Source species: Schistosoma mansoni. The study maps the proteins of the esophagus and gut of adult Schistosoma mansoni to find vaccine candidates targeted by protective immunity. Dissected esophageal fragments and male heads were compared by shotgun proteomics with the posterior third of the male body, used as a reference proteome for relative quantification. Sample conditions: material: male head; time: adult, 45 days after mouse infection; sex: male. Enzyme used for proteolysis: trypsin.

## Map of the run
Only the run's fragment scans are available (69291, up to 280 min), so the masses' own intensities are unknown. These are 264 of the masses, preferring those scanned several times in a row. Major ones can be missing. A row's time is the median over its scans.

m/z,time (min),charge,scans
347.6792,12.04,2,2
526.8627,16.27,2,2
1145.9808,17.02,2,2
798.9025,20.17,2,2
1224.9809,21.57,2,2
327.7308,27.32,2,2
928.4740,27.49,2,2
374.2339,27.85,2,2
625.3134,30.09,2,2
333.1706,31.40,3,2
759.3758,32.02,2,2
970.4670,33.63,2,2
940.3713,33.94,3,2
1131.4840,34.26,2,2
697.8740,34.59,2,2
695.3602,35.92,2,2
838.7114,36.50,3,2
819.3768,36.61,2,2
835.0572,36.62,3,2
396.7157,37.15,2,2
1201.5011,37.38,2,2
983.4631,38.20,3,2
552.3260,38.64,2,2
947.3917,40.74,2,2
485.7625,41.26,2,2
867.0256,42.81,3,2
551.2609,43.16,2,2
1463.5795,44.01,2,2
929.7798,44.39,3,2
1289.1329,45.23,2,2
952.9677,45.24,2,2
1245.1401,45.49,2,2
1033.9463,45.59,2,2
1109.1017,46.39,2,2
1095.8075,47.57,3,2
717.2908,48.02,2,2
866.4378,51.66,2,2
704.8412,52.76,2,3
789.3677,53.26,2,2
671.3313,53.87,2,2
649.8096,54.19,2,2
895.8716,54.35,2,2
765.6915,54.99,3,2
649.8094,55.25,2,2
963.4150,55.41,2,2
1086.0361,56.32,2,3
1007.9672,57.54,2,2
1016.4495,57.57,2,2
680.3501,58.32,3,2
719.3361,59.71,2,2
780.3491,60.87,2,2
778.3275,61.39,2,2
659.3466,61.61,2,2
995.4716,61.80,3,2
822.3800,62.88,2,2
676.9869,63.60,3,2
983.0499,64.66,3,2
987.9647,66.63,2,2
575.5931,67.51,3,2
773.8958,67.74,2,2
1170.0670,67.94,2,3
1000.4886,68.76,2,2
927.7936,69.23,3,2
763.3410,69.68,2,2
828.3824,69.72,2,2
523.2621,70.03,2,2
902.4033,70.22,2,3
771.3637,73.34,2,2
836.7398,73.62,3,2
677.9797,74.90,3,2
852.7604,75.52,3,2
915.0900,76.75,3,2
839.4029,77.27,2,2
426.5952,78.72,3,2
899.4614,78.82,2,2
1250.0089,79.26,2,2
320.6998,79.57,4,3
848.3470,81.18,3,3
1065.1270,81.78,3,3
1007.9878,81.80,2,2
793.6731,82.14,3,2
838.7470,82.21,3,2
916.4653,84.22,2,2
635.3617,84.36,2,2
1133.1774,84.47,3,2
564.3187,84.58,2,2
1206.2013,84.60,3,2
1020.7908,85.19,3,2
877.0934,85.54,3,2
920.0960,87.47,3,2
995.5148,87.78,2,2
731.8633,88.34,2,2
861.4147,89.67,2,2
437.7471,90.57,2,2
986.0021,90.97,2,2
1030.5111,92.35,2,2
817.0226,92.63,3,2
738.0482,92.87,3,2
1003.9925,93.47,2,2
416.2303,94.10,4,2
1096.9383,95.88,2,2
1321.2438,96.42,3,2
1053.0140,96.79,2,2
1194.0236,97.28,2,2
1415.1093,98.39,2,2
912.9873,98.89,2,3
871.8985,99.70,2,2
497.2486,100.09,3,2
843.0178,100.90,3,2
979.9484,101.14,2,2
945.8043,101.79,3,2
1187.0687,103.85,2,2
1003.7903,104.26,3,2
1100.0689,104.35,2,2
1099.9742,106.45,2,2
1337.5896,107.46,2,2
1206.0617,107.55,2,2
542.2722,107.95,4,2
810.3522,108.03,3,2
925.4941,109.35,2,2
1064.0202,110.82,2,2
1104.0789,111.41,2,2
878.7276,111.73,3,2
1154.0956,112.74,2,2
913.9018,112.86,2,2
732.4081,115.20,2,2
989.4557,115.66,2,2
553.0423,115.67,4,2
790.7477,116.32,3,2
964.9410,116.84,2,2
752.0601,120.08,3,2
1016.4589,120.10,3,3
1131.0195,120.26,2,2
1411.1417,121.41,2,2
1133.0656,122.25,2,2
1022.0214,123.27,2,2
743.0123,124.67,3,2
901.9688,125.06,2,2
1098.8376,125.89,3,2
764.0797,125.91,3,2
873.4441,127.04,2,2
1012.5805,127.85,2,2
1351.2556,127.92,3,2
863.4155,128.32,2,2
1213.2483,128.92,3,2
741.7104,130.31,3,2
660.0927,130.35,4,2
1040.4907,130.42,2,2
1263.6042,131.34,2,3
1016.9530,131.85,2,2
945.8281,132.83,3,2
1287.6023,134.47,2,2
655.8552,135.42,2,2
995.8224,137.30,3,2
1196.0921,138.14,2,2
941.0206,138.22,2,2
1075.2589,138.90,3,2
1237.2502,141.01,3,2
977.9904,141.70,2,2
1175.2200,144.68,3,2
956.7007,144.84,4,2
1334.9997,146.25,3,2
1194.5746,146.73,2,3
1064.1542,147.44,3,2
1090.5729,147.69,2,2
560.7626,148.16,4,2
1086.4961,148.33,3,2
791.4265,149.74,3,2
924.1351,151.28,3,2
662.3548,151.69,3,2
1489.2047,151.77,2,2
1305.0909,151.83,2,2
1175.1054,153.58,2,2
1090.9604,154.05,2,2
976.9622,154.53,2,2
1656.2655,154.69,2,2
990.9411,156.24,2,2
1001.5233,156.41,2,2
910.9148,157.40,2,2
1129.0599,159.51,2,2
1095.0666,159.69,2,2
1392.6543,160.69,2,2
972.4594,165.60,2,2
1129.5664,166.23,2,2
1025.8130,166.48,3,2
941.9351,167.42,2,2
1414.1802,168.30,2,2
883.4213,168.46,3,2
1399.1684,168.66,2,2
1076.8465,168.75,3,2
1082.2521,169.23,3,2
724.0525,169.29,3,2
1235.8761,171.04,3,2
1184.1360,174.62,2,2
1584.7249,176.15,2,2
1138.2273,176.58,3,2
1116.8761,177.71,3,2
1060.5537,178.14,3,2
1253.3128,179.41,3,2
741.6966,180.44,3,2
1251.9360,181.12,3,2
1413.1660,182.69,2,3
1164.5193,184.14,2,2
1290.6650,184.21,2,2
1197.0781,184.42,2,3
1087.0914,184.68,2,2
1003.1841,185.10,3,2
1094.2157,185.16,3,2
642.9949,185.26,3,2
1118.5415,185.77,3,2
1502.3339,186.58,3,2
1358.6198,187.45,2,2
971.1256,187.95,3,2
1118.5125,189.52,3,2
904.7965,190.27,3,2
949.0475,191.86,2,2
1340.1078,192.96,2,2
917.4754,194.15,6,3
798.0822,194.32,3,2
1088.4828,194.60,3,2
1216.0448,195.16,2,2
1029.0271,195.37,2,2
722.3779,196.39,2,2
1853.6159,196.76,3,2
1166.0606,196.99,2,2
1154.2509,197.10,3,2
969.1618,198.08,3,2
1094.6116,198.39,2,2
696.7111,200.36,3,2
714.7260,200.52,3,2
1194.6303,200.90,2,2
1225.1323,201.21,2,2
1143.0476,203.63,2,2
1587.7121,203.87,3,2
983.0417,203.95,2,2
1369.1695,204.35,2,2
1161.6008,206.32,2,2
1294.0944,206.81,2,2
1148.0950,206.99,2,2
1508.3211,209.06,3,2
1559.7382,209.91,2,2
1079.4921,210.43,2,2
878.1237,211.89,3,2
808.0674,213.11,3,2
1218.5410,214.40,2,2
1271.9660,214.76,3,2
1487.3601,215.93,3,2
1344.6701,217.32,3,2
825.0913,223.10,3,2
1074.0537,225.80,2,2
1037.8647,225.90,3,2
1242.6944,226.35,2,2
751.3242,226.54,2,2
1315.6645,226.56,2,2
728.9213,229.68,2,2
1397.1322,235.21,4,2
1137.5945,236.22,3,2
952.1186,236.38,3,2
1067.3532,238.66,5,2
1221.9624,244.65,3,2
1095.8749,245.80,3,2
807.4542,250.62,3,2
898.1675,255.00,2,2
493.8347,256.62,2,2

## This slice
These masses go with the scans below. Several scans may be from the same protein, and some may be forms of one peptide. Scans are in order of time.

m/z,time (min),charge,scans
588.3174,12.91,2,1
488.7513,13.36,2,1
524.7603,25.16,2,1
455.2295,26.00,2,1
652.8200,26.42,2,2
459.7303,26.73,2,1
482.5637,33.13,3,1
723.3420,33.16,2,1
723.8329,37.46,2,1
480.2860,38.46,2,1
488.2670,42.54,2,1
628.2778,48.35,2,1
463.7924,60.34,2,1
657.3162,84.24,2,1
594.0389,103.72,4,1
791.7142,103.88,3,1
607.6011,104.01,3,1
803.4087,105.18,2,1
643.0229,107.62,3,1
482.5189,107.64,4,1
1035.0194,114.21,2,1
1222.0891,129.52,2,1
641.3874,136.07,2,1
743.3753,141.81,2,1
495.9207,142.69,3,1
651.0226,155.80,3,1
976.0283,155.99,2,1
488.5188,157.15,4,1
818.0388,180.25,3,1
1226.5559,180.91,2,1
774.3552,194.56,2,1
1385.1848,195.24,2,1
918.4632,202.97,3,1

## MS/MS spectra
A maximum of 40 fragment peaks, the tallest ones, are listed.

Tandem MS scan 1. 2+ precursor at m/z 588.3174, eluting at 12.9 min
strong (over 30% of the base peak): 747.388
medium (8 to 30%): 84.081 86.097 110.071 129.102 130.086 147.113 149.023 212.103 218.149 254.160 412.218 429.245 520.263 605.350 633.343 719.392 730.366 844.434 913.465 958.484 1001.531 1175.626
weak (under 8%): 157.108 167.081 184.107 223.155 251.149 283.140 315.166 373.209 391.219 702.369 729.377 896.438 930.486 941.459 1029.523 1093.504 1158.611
Ranking: {"RPHEINPNAK": 0.99}
Peaks accounted for: Imm-K-NH3 at 84.081, Imm-L/I at 86.097, Imm-H at 110.071, y1-H2O+ at 129.102, y1-NH3+ at 130.086, y1+ at 147.113, internal-NP-CO at 184.107, internal-NP at 212.103, y2+ at 218.149, b2+ at 254.160, internal-PNA at 283.140, y3-NH3+ at 315.166, b3-H2O+ at 373.209, b3+ at 391.219, y4-NH3+ at 412.218, y4+ at 429.245, b4+ at 520.263, a5+ at 605.350, b5+ at 633.343, a6+ at 719.392, b6-H2O+ at 729.377, b6-NH3+ at 730.366, b6+ at 747.388, b7+ at 844.434, a8+ at 930.486, b8-NH3+ at 941.459, b8+ at 958.484, a9+ at 1001.531, b9+ at 1029.523, precursor+ at 1175.626

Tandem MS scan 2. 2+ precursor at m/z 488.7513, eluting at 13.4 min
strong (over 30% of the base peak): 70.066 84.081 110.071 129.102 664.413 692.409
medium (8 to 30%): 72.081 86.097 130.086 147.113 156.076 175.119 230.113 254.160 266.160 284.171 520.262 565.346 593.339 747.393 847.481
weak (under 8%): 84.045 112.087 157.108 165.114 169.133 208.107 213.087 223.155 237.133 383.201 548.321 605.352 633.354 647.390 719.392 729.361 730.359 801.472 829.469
Against scan 1, the neutral mass is about 199.13 Da lighter. Recurring here: that scan's b2+, b4+ and b6+. Shifted by that mass: scan 1's y4+ to 230.113 (y2+ here).
Ranking: {"RPHEINPN": 0.95}
Peaks accounted for: Imm-P at 70.066, Imm-E-H2O at 84.045, Imm-L/I at 86.097, Imm-H at 110.071, Imm-R-NH3 at 112.087, y2-NH3+ at 213.087, y2+ at 230.113, b2-NH3+ at 237.133, b2+ at 254.160, b4+ at 520.262, a6+ at 719.392, b6-NH3+ at 730.359, b6+ at 747.393

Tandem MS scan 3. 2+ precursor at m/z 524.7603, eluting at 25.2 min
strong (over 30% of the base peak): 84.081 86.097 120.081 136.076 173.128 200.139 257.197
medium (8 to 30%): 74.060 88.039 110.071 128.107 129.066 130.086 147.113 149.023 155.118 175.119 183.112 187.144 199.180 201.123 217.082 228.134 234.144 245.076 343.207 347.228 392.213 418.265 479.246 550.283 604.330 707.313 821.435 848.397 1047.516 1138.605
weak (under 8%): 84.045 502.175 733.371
Ranking: {"VTDEADALSK": 0.99}
Peaks accounted for: Imm-T at 74.060, Imm-E-H2O at 84.045, Imm-K-NH3 at 84.081, Imm-L/I at 86.097, Imm-D at 88.039, y1-NH3+ at 130.086, y1+ at 147.113, a2+ at 173.128, b2-H2O+ at 183.112, b2+ at 201.123, y2+ at 234.144, y3+ at 347.228, y4+ at 418.265, y6+ at 604.330, y7+ at 733.371, y8+ at 848.397
Likely also present: NLGTIASSGTK (2+, m/z 524.79): b2+ at 228.134, y4+ at 392.213, y5+ at 479.246, y6+ at 550.283, y9+ at 821.435

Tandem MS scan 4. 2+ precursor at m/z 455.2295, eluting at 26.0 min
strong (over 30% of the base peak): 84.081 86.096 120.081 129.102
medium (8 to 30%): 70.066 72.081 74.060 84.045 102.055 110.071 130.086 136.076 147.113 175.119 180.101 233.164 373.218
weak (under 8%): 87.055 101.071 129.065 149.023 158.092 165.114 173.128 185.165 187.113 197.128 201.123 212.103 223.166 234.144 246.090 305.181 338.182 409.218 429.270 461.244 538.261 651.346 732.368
Ranking: {"LMM(ox)NVASK": 0.75, "LM(ox)MNVASK": 0.15}
The fragments leave the site open.
Peaks accounted for under the best match: Imm-V at 72.081, Imm-K-NH3 at 84.081, Imm-L/I at 86.096, Imm-N at 87.055, y1-H2O+ at 129.102, y1-NH3+ at 130.086, y1+ at 147.113, y2+ at 234.144, y3+ at 305.181, y7-CH4SO+ at 732.368

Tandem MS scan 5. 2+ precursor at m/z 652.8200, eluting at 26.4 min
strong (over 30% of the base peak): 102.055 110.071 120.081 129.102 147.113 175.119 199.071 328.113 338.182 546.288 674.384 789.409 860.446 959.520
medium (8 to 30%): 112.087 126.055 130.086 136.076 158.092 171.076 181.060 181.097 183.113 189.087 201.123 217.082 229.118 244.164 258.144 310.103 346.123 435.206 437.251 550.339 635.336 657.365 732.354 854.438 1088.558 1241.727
Ranking: {"ESEVADLREEK": 0.99}
Peaks accounted for: a1+ at 102.055, Imm-R-NH3 at 112.087, y1-H2O+ at 129.102, y1-NH3+ at 130.086, y1+ at 147.113, a2+ at 189.087, b2-H2O+ at 199.071, internal-EV-CO at 201.123, b2+ at 217.082, internal-EV at 229.118, y2-H2O+ at 258.144, b3-H2O+ at 328.113, b3+ at 346.123, y5+ at 674.384, y6+ at 789.409, y7+ at 860.446, y8+ at 959.520, y9+ at 1088.558

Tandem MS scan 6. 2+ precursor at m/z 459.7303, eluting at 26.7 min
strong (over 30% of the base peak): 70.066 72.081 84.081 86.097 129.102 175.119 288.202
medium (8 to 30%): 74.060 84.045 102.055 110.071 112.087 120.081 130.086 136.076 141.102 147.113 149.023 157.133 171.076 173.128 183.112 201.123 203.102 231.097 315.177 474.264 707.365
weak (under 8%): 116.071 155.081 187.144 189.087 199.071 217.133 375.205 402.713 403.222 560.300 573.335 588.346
Against scan 5, the neutral mass is about 386.18 Da lighter. Shifted by that mass: that scan's y5+ to 288.202 (y2+ here), y6+ to 403.222 (y3+ here), y7+ to 474.264 (y4+ here), y8+ to 573.335 (y5+ here).
Ranking: {"ESEVADLR": 0.99}
Peaks accounted for: Imm-V at 72.081, Imm-E-H2O at 84.045, Imm-L/I at 86.097, a1+ at 102.055, Imm-R-NH3 at 112.087, y1+ at 175.119, a2+ at 189.087, b2-H2O+ at 199.071, y2+ at 288.202, y3+ at 403.222, y4+ at 474.264, y5+ at 573.335

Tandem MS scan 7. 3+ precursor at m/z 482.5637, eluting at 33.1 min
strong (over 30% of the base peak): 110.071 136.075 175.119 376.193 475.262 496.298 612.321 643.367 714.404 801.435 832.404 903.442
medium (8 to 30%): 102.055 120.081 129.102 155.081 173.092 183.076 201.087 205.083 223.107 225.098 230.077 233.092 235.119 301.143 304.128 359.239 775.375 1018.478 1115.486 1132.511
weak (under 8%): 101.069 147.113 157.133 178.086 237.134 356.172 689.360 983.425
Ranking: {"EALNDAGYHVSNR": 0.99}
Peaks accounted for: a1+ at 102.055, Imm-H at 110.071, Imm-Y at 136.075, a2+ at 173.092, y1+ at 175.119, b2-H2O+ at 183.076, b2+ at 201.087, internal-ND at 230.077, internal-HV at 237.134, y3+ at 376.193, y4+ at 475.262, y5+ at 612.321, y7+ at 832.404, y8+ at 903.442, y9+ at 1018.478, y10-NH3+ at 1115.486, y10+ at 1132.511
Likely also present: YSAFHAIR (2+, m/z 482.75): y3+ at 359.239, y4+ at 496.298, y5+ at 643.367, y6+ at 714.404, y7+ at 801.435

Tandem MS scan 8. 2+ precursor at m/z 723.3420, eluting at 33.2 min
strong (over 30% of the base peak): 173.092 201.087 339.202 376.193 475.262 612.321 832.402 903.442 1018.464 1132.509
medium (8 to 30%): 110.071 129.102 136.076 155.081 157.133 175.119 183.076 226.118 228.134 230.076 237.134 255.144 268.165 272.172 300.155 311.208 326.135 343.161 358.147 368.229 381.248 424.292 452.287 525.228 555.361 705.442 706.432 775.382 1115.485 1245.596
The same neutral mass as scan 7, at another charge and at about the same time. The peaks in common include that scan's y1+, y3+, y4+, y5+, y7+, y8+, y9+ and y10+.
Ranking: {"EALNDAGYHVSNR": 0.99}
Peaks accounted for: Imm-H at 110.071, Imm-Y at 136.076, a2+ at 173.092, y1+ at 175.119, b2-H2O+ at 183.076, b2+ at 201.087, internal-LN at 228.134, internal-ND at 230.076, internal-HV at 237.134, internal-LND at 343.161, y3+ at 376.193, y4+ at 475.262, b5-H2O+ at 525.228, y5+ at 612.321, y6+ at 775.382, y7+ at 832.402, y8+ at 903.442, y9+ at 1018.464, y10-NH3+ at 1115.485, y10+ at 1132.509, y11+ at 1245.596

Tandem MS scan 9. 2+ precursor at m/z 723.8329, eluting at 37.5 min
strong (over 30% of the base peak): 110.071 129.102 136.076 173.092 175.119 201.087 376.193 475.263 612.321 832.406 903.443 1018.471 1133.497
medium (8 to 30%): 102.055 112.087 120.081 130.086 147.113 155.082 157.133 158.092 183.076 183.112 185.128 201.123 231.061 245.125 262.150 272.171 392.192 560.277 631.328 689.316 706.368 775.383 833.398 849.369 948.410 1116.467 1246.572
Against scan 8, this peptide measures about 0.98 Da heavier. Recurring here: that scan's y1+, y3+, y4+, y5+, y6+, y7+, y8+ and y9+. Moved by the same mass: that scan's y10+ to 1133.497, y11+ to 1246.572.
Ranking: {"EALN(deam)DAGYHVSNR": 0.99}
Peaks accounted for: a1+ at 102.055, Imm-H at 110.071, Imm-R-NH3 at 112.087, Imm-Y at 136.076, internal-AL-CO at 157.133, y1-NH3+ at 158.092, a2+ at 173.092, y1+ at 175.119, b2-H2O+ at 183.076, internal-AL at 185.128, b2+ at 201.087, internal-N(deam)D at 231.061, y3+ at 376.193, y4+ at 475.263, y5+ at 612.321, y6+ at 775.383, y7+ at 832.406, y8+ at 903.443, y9+ at 1018.471, y10-NH3+ at 1116.467, y10+ at 1133.497, y11+ at 1246.572

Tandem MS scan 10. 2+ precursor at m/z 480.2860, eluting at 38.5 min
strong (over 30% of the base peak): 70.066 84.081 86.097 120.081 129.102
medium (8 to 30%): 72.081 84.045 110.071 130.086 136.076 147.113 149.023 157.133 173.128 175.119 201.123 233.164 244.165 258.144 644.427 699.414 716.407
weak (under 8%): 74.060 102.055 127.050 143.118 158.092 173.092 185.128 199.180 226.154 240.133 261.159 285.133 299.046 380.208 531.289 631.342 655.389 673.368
Ranking: {"FLAIRDPK": 0.90}
Peaks accounted for: Imm-P at 70.066, Imm-K-NH3 at 84.081, Imm-L/I at 86.097, Imm-F at 120.081, y1-H2O+ at 129.102, y1-NH3+ at 130.086, y1+ at 147.113, internal-LA-CO at 157.133, internal-LA at 185.128, y2-H2O+ at 226.154, a2+ at 233.164, y2+ at 244.165, b2+ at 261.159, y6+ at 699.414, b6+ at 716.407

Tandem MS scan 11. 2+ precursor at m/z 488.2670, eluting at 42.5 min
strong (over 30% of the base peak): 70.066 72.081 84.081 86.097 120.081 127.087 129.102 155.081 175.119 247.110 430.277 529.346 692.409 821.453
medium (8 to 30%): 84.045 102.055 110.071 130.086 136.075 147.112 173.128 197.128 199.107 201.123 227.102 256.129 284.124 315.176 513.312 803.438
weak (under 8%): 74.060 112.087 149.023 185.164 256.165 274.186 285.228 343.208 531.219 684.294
Ranking: {"GPEYVGVVR": 0.99}
Peaks accounted for: Imm-P at 70.066, Imm-V at 72.081, Imm-E-H2O at 84.045, Imm-E at 102.055, Imm-R-NH3 at 112.087, a2+ at 127.087, Imm-Y at 136.075, b2+ at 155.081, y1+ at 175.119, internal-PE-CO at 199.107, internal-PE at 227.102, a3+ at 256.129, internal-VGV at 256.165, y2+ at 274.186, b3+ at 284.124, y4+ at 430.277, y5+ at 529.346, y6+ at 692.409, y7-H2O+ at 803.438, y7+ at 821.453

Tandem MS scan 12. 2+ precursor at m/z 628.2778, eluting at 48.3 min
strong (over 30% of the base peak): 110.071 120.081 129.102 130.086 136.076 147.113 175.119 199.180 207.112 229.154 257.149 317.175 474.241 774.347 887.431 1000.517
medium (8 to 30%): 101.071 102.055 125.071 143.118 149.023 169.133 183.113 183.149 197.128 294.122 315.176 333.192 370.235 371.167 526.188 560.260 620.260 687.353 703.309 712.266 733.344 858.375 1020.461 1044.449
Ranking: {"NPWGDSHEWK": 0.90}
Peaks accounted for: Imm-E at 102.055, Imm-H at 110.071, y1-H2O+ at 129.102, y1-NH3+ at 130.086, y1+ at 147.113, y2+ at 333.192, y7+ at 858.375, y8+ at 1044.449

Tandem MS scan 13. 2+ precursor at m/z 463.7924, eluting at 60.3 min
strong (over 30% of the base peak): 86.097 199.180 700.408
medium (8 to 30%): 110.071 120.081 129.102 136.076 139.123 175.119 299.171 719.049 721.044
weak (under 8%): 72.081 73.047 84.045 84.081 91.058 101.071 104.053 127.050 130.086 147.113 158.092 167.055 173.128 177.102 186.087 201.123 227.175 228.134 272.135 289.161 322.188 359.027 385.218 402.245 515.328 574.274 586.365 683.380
Ranking: {"LINAIINR": 0.99}
Peaks accounted for: Imm-L/I at 86.097, y1-NH3+ at 158.092, y1+ at 175.119, internal-NA at 186.087, a2+ at 199.180, b2+ at 227.175, internal-IN at 228.134, y2-NH3+ at 272.135, y2+ at 289.161, internal-INA at 299.171, y3-NH3+ at 385.218, y3+ at 402.245, y4+ at 515.328, y5+ at 586.365, y6-NH3+ at 683.380, y6+ at 700.408

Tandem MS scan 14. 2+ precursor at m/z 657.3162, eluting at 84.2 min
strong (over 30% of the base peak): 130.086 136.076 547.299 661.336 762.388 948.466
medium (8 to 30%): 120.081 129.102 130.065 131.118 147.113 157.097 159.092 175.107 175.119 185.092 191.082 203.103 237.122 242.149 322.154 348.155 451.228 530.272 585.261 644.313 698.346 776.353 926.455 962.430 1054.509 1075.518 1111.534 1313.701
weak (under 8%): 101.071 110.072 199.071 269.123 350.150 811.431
Ranking: {"TTYWTNPQFR": 0.99}
Peaks accounted for: Imm-Q at 101.071, Imm-F at 120.081, Imm-Y at 136.076, Imm-W at 159.092, a2+ at 175.107, y1+ at 175.119, b2-H2O+ at 185.092, b2+ at 203.103, internal-YW-CO at 322.154, b3-H2O+ at 348.155, internal-YW at 350.150, y4-NH3+ at 530.272, y4+ at 547.299, y5-NH3+ at 644.313, y5+ at 661.336, y6+ at 762.388, y7+ at 948.466, y8+ at 1111.534
Likely also present: ERPSDLIDQLK (2+, m/z 657.36): y1+ at 147.113, b5+ at 585.261, b6+ at 698.346, b7+ at 811.431, b8+ at 926.455, b9+ at 1054.509

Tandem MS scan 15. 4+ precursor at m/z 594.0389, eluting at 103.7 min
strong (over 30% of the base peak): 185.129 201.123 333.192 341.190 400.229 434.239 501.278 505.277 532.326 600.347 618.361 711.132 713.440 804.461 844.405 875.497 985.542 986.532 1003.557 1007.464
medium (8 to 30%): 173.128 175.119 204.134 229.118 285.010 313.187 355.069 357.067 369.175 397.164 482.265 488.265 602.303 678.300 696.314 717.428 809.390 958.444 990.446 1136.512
Ranking: {"VEVC(cam)HLGLESLEYNQNFHGK": 0.90}
Peaks accounted for: a2+ at 201.123, y2+ at 204.134, b2+ at 229.118, y3+ at 341.190, internal-VC(cam)H at 397.164, y4+ at 488.265, y5+ at 602.303, y14-H2O++ at 809.390, y7+ at 844.405, y8-NH3+ at 990.446, y8+ at 1007.464, y9+ at 1136.512

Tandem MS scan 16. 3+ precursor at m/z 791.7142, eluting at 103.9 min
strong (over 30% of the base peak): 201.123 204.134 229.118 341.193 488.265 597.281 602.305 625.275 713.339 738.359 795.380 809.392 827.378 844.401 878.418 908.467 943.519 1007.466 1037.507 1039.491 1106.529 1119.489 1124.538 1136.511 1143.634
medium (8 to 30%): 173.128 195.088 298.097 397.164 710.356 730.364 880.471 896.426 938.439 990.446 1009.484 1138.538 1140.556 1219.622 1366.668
The same neutral mass as scan 15, at another charge and at about the same time. Shared peaks include that scan's b2+, y2+, y3+, y4+, y5+, y7+, y8+ and y9+.
Ranking: {"VEVC(cam)HLGLESLEYNQNFHGK": 0.99}
Peaks accounted for: internal-HG at 195.088, a2+ at 201.123, y2+ at 204.134, b2+ at 229.118, internal-C(cam)H at 298.097, y3+ at 341.193, internal-VC(cam)H at 397.164, y4+ at 488.265, a5+ at 597.281, y5+ at 602.305, b5+ at 625.275, y6-NH3+ at 713.339, y6+ at 730.364, b6+ at 738.359, b7+ at 795.380, y14-H2O++ at 809.392, y7-NH3+ at 827.378, y7+ at 844.401, a8+ at 880.471, b8+ at 908.467, y8-NH3+ at 990.446, y8+ at 1007.466, b9+ at 1037.507, b10-H2O+ at 1106.529, y9-NH3+ at 1119.489, b10+ at 1124.538, y9+ at 1136.511, b11-H2O+ at 1219.622, b12+ at 1366.668

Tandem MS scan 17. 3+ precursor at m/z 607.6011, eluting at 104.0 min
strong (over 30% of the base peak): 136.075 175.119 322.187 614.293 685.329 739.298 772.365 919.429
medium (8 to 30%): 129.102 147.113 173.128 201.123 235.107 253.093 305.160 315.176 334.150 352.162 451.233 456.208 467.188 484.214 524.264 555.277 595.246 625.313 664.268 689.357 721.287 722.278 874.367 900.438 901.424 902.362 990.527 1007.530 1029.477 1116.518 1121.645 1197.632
Ranking: {"HDVDQSGYFSAYEFR": 0.99}
Peaks accounted for: Imm-Y at 136.075, y1+ at 175.119, internal-FS at 235.107, b2+ at 253.093, y2-NH3+ at 305.160, y2+ at 322.187, b3-H2O+ at 334.150, b3+ at 352.162, y3+ at 451.233, b4+ at 467.188, b5+ at 595.246, y4+ at 614.293, b6-H2O+ at 664.268, y5+ at 685.329, b7-H2O+ at 721.287, b7-NH3+ at 722.278, b7+ at 739.298, y6+ at 772.365, a8+ at 874.367, y7-H2O+ at 901.424, b8+ at 902.362, y7+ at 919.429
Likely also present: VSEQFTAMFR (2+, m/z 608.29): y4+ at 524.264, y5+ at 625.313, y7+ at 900.438, y8+ at 1029.477, y9+ at 1116.518

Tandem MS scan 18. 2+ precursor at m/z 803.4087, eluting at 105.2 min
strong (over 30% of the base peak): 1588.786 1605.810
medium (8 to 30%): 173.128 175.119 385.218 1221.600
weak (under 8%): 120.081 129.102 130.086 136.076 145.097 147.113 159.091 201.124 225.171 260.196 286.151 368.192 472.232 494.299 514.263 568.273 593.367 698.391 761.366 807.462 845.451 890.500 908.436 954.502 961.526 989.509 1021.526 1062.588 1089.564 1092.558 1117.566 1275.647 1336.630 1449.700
Ranking: {"RLDEAIFSGQWQR": 0.99}
Peaks accounted for: Imm-F at 120.081, Imm-W at 159.091, y1+ at 175.119, y2-NH3+ at 286.151, b3-NH3+ at 368.192, b3+ at 385.218, y3-NH3+ at 472.232, b4+ at 514.263, b5-NH3+ at 568.273, b6+ at 698.391, y6+ at 761.366, b7+ at 845.451, y7+ at 908.436, b9+ at 989.509, y8+ at 1021.526, a10+ at 1089.564, y9+ at 1092.558, b10+ at 1117.566, y10+ at 1221.600, y11+ at 1336.630, y12+ at 1449.700, precursor+ at 1605.810

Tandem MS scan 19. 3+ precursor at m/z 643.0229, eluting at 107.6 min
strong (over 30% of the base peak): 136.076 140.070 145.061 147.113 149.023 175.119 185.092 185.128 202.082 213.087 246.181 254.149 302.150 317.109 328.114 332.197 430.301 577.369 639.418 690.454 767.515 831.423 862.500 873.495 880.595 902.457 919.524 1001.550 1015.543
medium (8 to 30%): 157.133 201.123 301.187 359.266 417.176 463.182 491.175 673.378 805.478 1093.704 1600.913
Ranking: {"ETPDDYLNVLKPIKGPK": 0.90}
Peaks accounted for: Imm-Y at 136.076, y1+ at 147.113, b2-H2O+ at 213.087, y3+ at 301.187, internal-PDD at 328.114, internal-PDDY at 491.175, y6+ at 639.418, y7+ at 767.515, y8+ at 880.595, y10+ at 1093.704

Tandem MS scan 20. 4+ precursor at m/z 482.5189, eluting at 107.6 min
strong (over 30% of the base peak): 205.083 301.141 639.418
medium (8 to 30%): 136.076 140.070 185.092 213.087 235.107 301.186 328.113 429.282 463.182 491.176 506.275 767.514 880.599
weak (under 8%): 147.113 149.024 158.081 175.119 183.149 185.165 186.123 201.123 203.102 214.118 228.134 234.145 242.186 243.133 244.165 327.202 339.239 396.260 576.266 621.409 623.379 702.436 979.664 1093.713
The same neutral mass as scan 19, at another charge and at about the same time. Recurring here: that scan's y1+, y3+, y6+, y7+, y8+ and y10+.
Ranking: {"ETPDDYLNVLKPIKGPK": 0.99}
Peaks accounted for: Imm-Y at 136.076, y1+ at 147.113, a2+ at 203.102, b2-H2O+ at 213.087, y2+ at 244.165, y3+ at 301.186, internal-LNV at 327.202, internal-PDD at 328.113, internal-LKP at 339.239, internal-PIKG at 396.260, y4+ at 429.282, internal-PDDY at 491.176, y6+ at 639.418, y7+ at 767.514, y8+ at 880.599, y9+ at 979.664, y10+ at 1093.713

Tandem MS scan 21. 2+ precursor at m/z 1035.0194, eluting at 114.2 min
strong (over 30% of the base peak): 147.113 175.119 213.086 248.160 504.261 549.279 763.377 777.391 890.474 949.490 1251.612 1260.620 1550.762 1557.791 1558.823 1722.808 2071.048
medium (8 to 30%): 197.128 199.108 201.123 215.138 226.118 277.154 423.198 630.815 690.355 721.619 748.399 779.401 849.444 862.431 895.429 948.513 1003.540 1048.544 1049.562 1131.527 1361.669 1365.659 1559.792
Ranking: {"RLESYVTVTSDLENDVTK": 0.90}
Peaks accounted for: y1+ at 147.113, y2+ at 248.160, b6+ at 748.399, b7+ at 849.444, b8+ at 948.513, b9+ at 1049.562, b11+ at 1251.612, b15+ at 1722.808

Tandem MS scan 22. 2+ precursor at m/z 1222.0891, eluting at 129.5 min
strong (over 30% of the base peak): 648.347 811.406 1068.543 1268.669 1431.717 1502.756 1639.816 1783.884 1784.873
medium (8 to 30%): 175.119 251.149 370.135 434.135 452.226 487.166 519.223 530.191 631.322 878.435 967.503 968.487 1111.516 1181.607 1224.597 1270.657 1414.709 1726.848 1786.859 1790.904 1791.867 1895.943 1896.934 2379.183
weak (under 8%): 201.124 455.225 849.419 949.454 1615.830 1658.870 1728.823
Ranking: {"M(ox)DNGLIGSHAYSLTGVYPVNYR": 0.99}
Peaks accounted for: y1+ at 175.119, internal-SL at 201.124, b4-CH4SO+ at 370.135, b4+ at 434.135, y3+ at 452.226, b5-NH3+ at 530.191, y5-NH3+ at 631.322, y5+ at 648.347, y6+ at 811.406, y8+ at 967.503, y9+ at 1068.543, b11-CH4SO+ at 1111.516, y11+ at 1268.669, y12-NH3+ at 1414.709, y12+ at 1431.717, y13+ at 1502.756, y14+ at 1639.816, y15+ at 1726.848, y16+ at 1783.884, y17+ at 1896.934

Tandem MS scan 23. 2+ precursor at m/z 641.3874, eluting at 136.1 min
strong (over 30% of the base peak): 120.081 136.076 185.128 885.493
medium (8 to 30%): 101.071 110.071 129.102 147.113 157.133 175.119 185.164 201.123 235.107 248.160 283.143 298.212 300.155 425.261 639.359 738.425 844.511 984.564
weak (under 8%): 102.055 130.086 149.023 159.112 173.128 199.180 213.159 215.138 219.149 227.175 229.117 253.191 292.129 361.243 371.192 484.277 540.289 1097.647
Ranking: {"ALLVFVVDHIR": 0.99}
Peaks accounted for: Imm-H at 110.071, Imm-F at 120.081, a2+ at 157.133, y1+ at 175.119, b2+ at 185.128, internal-LV-CO at 185.164, internal-LL-CO at 199.180, internal-LV at 213.159, internal-LL at 227.175, b3+ at 298.212, y3+ at 425.261, y4+ at 540.289, y5+ at 639.359, y6+ at 738.425, y7+ at 885.493, y8+ at 984.564, y9+ at 1097.647

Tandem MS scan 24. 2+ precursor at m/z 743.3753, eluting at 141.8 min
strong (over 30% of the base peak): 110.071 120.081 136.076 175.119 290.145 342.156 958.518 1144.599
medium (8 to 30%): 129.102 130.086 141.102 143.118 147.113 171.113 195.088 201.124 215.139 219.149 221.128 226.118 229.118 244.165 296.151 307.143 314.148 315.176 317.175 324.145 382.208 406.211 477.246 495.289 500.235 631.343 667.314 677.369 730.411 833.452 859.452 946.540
Ranking: {"FGHWVEVLIDDR": 0.99}
Peaks accounted for: Imm-H at 110.071, Imm-F at 120.081, y1+ at 175.119, internal-GH at 195.088, internal-VE-CO at 201.124, internal-VE at 229.118, y2+ at 290.145, b3-H2O+ at 324.145, b3+ at 342.156, y5+ at 631.343, y6+ at 730.411, y7+ at 859.452, y8+ at 958.518, y9+ at 1144.599

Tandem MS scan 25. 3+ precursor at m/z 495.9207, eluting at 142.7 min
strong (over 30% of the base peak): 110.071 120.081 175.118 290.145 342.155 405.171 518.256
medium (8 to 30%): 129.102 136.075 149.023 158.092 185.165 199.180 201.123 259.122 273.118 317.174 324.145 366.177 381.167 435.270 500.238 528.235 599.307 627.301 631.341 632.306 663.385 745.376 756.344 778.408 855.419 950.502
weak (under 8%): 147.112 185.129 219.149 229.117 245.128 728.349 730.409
Same neutral mass as scan 24, in a different charge state. Recurring here: that scan's b3+, y1+, y2+, y5+ and y6+.
Ranking: {"FGHWVEVLIDDR": 0.99}
Peaks accounted for: Imm-H at 110.071, Imm-F at 120.081, y1-NH3+ at 158.092, y1+ at 175.118, internal-VE-CO at 201.123, internal-VE at 229.117, y2-NH3+ at 273.118, y2+ at 290.145, b3-H2O+ at 324.145, b3+ at 342.155, internal-GHW at 381.167, y3+ at 405.171, a4+ at 500.238, y4+ at 518.256, b4+ at 528.235, a5+ at 599.307, b5+ at 627.301, y5+ at 631.341, a6+ at 728.349, y6+ at 730.409, b6+ at 756.344, b7+ at 855.419

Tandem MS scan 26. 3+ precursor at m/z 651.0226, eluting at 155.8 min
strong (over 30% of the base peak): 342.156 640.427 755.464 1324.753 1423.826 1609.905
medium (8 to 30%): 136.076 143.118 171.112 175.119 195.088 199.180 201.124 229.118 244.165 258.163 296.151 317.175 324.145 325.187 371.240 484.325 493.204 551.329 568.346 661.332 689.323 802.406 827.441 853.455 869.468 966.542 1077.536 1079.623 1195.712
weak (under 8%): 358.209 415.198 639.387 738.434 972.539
Compared with scan 25, the neutral mass is about 465.31 Da heavier. Recurring here: that scan's b3+ and y1+. Moved by the same mass: scan 25's y6+ to 1195.712 (y10+ here).
Ranking: {"FGHWVEVLIDDRLPVR": 0.99}
Peaks accounted for: y1+ at 175.119, internal-GH at 195.088, internal-VE-CO at 201.124, internal-VE at 229.118, b3-H2O+ at 324.145, b3+ at 342.156, y3+ at 371.240, internal-WVE at 415.198, y4+ at 484.325, y5+ at 640.427, y7-NH3+ at 853.455, y8-NH3+ at 966.542, y9-NH3+ at 1079.623, y10+ at 1195.712, y11+ at 1324.753, y12+ at 1423.826, y13+ at 1609.905

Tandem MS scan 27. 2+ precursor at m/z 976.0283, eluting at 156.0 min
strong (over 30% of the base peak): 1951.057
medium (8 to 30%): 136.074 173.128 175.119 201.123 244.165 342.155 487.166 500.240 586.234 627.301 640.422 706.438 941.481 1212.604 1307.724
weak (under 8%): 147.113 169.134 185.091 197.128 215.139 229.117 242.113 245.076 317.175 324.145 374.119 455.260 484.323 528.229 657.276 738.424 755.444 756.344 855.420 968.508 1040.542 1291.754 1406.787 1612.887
Same neutral mass as scan 26, in a different charge state and at about the same time. Shared peaks include scan 26's b3+, y1+, y4+ and y5+.
Ranking: {"FGHWVEVLIDDRLPVR": 0.99}
Peaks accounted for: y1+ at 175.119, b3-H2O+ at 324.145, b3+ at 342.155, y4+ at 484.323, a4+ at 500.240, b4+ at 528.229, b5+ at 627.301, y5+ at 640.422, y6-NH3+ at 738.424, y6+ at 755.444, b6+ at 756.344, b7+ at 855.420, b8+ at 968.508, y11-NH3+ at 1307.724, y12-NH3+ at 1406.787, precursor+ at 1951.057

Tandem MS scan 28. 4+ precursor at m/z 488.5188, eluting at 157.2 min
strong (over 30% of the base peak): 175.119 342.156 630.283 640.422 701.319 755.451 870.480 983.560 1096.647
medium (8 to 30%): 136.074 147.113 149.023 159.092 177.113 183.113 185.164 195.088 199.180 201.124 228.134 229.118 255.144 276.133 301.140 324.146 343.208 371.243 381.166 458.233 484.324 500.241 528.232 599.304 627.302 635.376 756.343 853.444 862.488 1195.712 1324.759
Same neutral mass as scan 26, at another charge. The peaks in common include that scan's b3+, y1+, y3+, y4+, y5+, y10+ and y11+.
Ranking: {"FGHWVEVLIDDRLPVR": 0.99}
Peaks accounted for: Imm-W at 159.092, y1+ at 175.119, internal-GH at 195.088, internal-VE-CO at 201.124, internal-VE at 229.118, b3-H2O+ at 324.146, b3+ at 342.156, y3+ at 371.243, internal-GHW at 381.166, y4+ at 484.324, a4+ at 500.241, b4+ at 528.232, a5+ at 599.304, b5+ at 627.302, y5+ at 640.422, y6+ at 755.451, b6+ at 756.343, y7-NH3+ at 853.444, y7+ at 870.480, y8+ at 983.560, y9+ at 1096.647, y10+ at 1195.712, y11+ at 1324.759

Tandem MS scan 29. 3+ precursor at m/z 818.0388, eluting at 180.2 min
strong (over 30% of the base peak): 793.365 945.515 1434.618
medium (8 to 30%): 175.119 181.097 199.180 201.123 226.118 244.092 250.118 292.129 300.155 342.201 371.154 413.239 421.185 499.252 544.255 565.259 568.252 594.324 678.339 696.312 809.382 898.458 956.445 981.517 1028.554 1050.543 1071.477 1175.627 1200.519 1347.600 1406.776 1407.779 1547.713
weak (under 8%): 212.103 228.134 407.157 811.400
Ranking: {"YQDPGTDKISFEDFMLC(cam)MVR": 0.99}
Peaks accounted for: y1+ at 175.119, b2+ at 292.129, internal-DPGT at 371.154, b3+ at 407.157, internal-PGTDK at 499.252, b10-H2O++ at 544.255, y4+ at 565.259, y5+ at 678.339, y6+ at 809.382, y7+ at 956.445, y8+ at 1071.477, y9+ at 1200.519, y10+ at 1347.600, y11+ at 1434.618, y12+ at 1547.713
Likely also present: ILDALFPC(cam)VQGGTTAIPGAFGC(cam)GK (3+, m/z 817.41): b3+ at 342.201, b4+ at 413.239, y4+ at 421.185, y5+ at 568.252, y7+ at 696.312, y8+ at 793.365

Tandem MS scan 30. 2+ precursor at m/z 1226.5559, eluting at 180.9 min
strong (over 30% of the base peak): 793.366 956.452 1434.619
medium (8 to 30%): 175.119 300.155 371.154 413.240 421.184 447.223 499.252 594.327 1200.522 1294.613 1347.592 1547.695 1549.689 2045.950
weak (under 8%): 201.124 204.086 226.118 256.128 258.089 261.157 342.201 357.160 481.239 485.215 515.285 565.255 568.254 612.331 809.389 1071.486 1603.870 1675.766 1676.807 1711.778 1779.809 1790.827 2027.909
Same neutral mass as scan 29, in a different charge state. Recurring here: that scan's y4+, y6+, y7+, y8+, y9+, y10+, y11+ and y12+.
Ranking: {"YQDPGTDKISFEDFMLC(cam)MVR": 0.99}
Peaks accounted for: y1+ at 175.119, internal-IS at 201.124, internal-PGT at 256.128, internal-DPGT at 371.154, internal-PGTDK at 499.252, y4+ at 565.255, internal-PGTDKI at 612.331, y6+ at 809.389, y7+ at 956.452, y8+ at 1071.486, y9+ at 1200.522, y10+ at 1347.592, y11+ at 1434.619, y12+ at 1547.695, y14+ at 1790.827, y17+ at 2045.950

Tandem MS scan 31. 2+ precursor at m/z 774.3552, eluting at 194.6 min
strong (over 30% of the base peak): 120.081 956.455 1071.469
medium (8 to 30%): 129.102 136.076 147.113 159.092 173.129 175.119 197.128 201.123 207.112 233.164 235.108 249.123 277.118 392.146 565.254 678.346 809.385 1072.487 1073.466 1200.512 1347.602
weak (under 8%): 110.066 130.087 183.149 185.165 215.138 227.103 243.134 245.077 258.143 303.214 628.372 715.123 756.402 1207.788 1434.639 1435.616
Relative to scan 29, the neutral mass is about 904.40 Da lighter. Recurring here: that scan's y4+, y5+, y6+, y7+, y8+, y9+, y10+ and y11+.
Ranking: {"ISFEDFMLC(cam)MVR": 0.99}
Peaks accounted for: Imm-F at 120.081, a2+ at 173.129, y1+ at 175.119, b2+ at 201.123, internal-SF-CO at 207.112, internal-SF at 235.108, internal-ED at 245.077, internal-FE-CO at 249.123, internal-FE at 277.118, internal-FED at 392.146, y4+ at 565.254, y5+ at 678.346, y6+ at 809.385, y7+ at 956.455, y8+ at 1071.469, y9+ at 1200.512, y10+ at 1347.602, y11+ at 1434.639

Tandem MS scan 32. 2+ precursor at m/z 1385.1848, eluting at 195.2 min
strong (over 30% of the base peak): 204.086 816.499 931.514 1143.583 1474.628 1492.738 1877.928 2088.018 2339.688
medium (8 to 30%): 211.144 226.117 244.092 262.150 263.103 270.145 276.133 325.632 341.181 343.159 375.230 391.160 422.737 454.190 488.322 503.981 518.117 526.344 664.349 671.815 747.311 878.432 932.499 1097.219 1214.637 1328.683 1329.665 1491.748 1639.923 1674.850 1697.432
Ranking: {"VGADFQPIGFM(ox)VYNAPDDLNTLLSR": 0.90}
Peaks accounted for: internal-GAD at 244.092, y2+ at 262.150, b4+ at 343.159, y3+ at 375.230, internal-DFQ at 391.160, y4+ at 488.322, y7+ at 816.499, y8+ at 931.514, y10+ at 1143.583, y11+ at 1214.637, y12+ at 1328.683, y13+ at 1491.748, y13+ 13C at 1492.738, y17-CH4SO+ at 1877.928

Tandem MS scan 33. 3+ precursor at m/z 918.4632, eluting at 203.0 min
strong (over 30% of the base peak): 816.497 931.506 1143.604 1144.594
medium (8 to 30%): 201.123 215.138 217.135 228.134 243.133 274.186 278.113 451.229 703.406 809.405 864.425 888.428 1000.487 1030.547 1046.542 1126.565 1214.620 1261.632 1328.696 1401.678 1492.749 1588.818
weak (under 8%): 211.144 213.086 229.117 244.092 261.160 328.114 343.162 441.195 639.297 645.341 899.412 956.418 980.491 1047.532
Compared with scan 32, the neutral mass is about 15.99 Da lighter. The peaks in common include scan 32's b4+, y7+, y8+, y10+, y11+ and y12+.
Ranking: {"VGADFQPIGFMVYNAPDDLNTLLSR": 0.90}
Peaks accounted for: b3+ at 228.134, internal-GAD at 244.092, internal-PDD at 328.114, b4+ at 343.162, internal-PDDL at 441.195, internal-PIGFMV at 645.341, y6+ at 703.406, y7+ at 816.497, y8+ at 931.506, y9+ at 1046.542, y10-NH3+ at 1126.565, y10+ at 1143.604, y11+ at 1214.620, y12+ at 1328.696

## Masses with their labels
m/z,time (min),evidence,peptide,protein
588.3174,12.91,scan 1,RPHEINPNAK,Calpain (P27730)
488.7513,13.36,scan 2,RPHEINPN,Calpain (P27730)
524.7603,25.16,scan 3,VTDEADALSK,Tyrosinase_Cu-bd domain-containing protein (A0A5K4F665)
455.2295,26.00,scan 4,LMM(ox)NVASK (site uncertain),Calpain (P27730)
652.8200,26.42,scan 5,ESEVADLREEK,Tyrosinase_Cu-bd domain-containing protein (A0A5K4F665)
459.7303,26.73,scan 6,ESEVADLR,Tyrosinase_Cu-bd domain-containing protein (A0A5K4F665)
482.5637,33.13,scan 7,EALNDAGYHVSNR,Calpain (P27730)
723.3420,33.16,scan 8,EALNDAGYHVSNR,Calpain (P27730)
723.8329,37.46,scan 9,EALN(deam)DAGYHVSNR,Calpain (P27730)
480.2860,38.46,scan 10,FLAIRDPK,Calpain (P27730)
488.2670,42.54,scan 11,GPEYVGVVR,Calpain (P27730)
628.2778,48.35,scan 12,NPWGDSHEWK,Calpain (P27730)
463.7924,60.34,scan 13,LINAIINR,Calpain (P27730)
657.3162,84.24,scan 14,TTYWTNPQFR,a variant or close relative of Calpain (P27730)
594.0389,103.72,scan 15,VEVC(cam)HLGLESLEYNQNFHGK,Calpain (P27730)
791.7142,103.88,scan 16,VEVC(cam)HLGLESLEYNQNFHGK,Calpain (P27730)
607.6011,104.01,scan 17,HDVDQSGYFSAYEFR,Calpain (P27730)
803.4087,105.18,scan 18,RLDEAIFSGQWQR,Calpain (P27730)
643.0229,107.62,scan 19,ETPDDYLNVLKPIKGPK,Calpain (P27730)
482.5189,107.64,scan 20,ETPDDYLNVLKPIKGPK,Calpain (P27730)
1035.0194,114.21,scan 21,RLESYVTVTSDLENDVTK,Tyrosinase_Cu-bd domain-containing protein (A0A5K4F665)
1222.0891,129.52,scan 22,M(ox)DNGLIGSHAYSLTGVYPVNYR,Calpain (P27730)
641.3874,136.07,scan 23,ALLVFVVDHIR,Tyrosinase_Cu-bd domain-containing protein (A0A5K4F665)
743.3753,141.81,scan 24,FGHWVEVLIDDR,Calpain (P27730)
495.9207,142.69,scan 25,FGHWVEVLIDDR,Calpain (P27730)
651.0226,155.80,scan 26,FGHWVEVLIDDRLPVR,Calpain (P27730)
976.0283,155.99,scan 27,FGHWVEVLIDDRLPVR,Calpain (P27730)
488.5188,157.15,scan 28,FGHWVEVLIDDRLPVR,Calpain (P27730)
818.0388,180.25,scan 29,YQDPGTDKISFEDFMLC(cam)MVR,Calpain (P27730)
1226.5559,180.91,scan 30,YQDPGTDKISFEDFMLC(cam)MVR,Calpain (P27730)
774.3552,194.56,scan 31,ISFEDFMLC(cam)MVR,Calpain (P27730)
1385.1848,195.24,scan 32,VGADFQPIGFM(ox)VYNAPDDLNTLLSR,Calpain (P27730)
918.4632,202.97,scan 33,VGADFQPIGFMVYNAPDDLNTLLSR,Calpain (P27730)

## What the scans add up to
- Scans 1, 2, 4, 7, 8, 9, 10, 11, 12, 13, 14, 15, 16, 17, 18, 19, 20, 22, 24, 25, 26, 27, 28, 29, 30, 31, 32 and 33: 19 peptides of Calpain (P27730) or of its close relatives.
- Scans 3, 5, 6, 21 and 23: 5 peptides of Tyrosinase_Cu-bd domain-containing protein (A0A5K4F665). These scans cover residues 1342-1352, 1631-1640, 2255-2272 and 2275-2285 of its 7283 residues.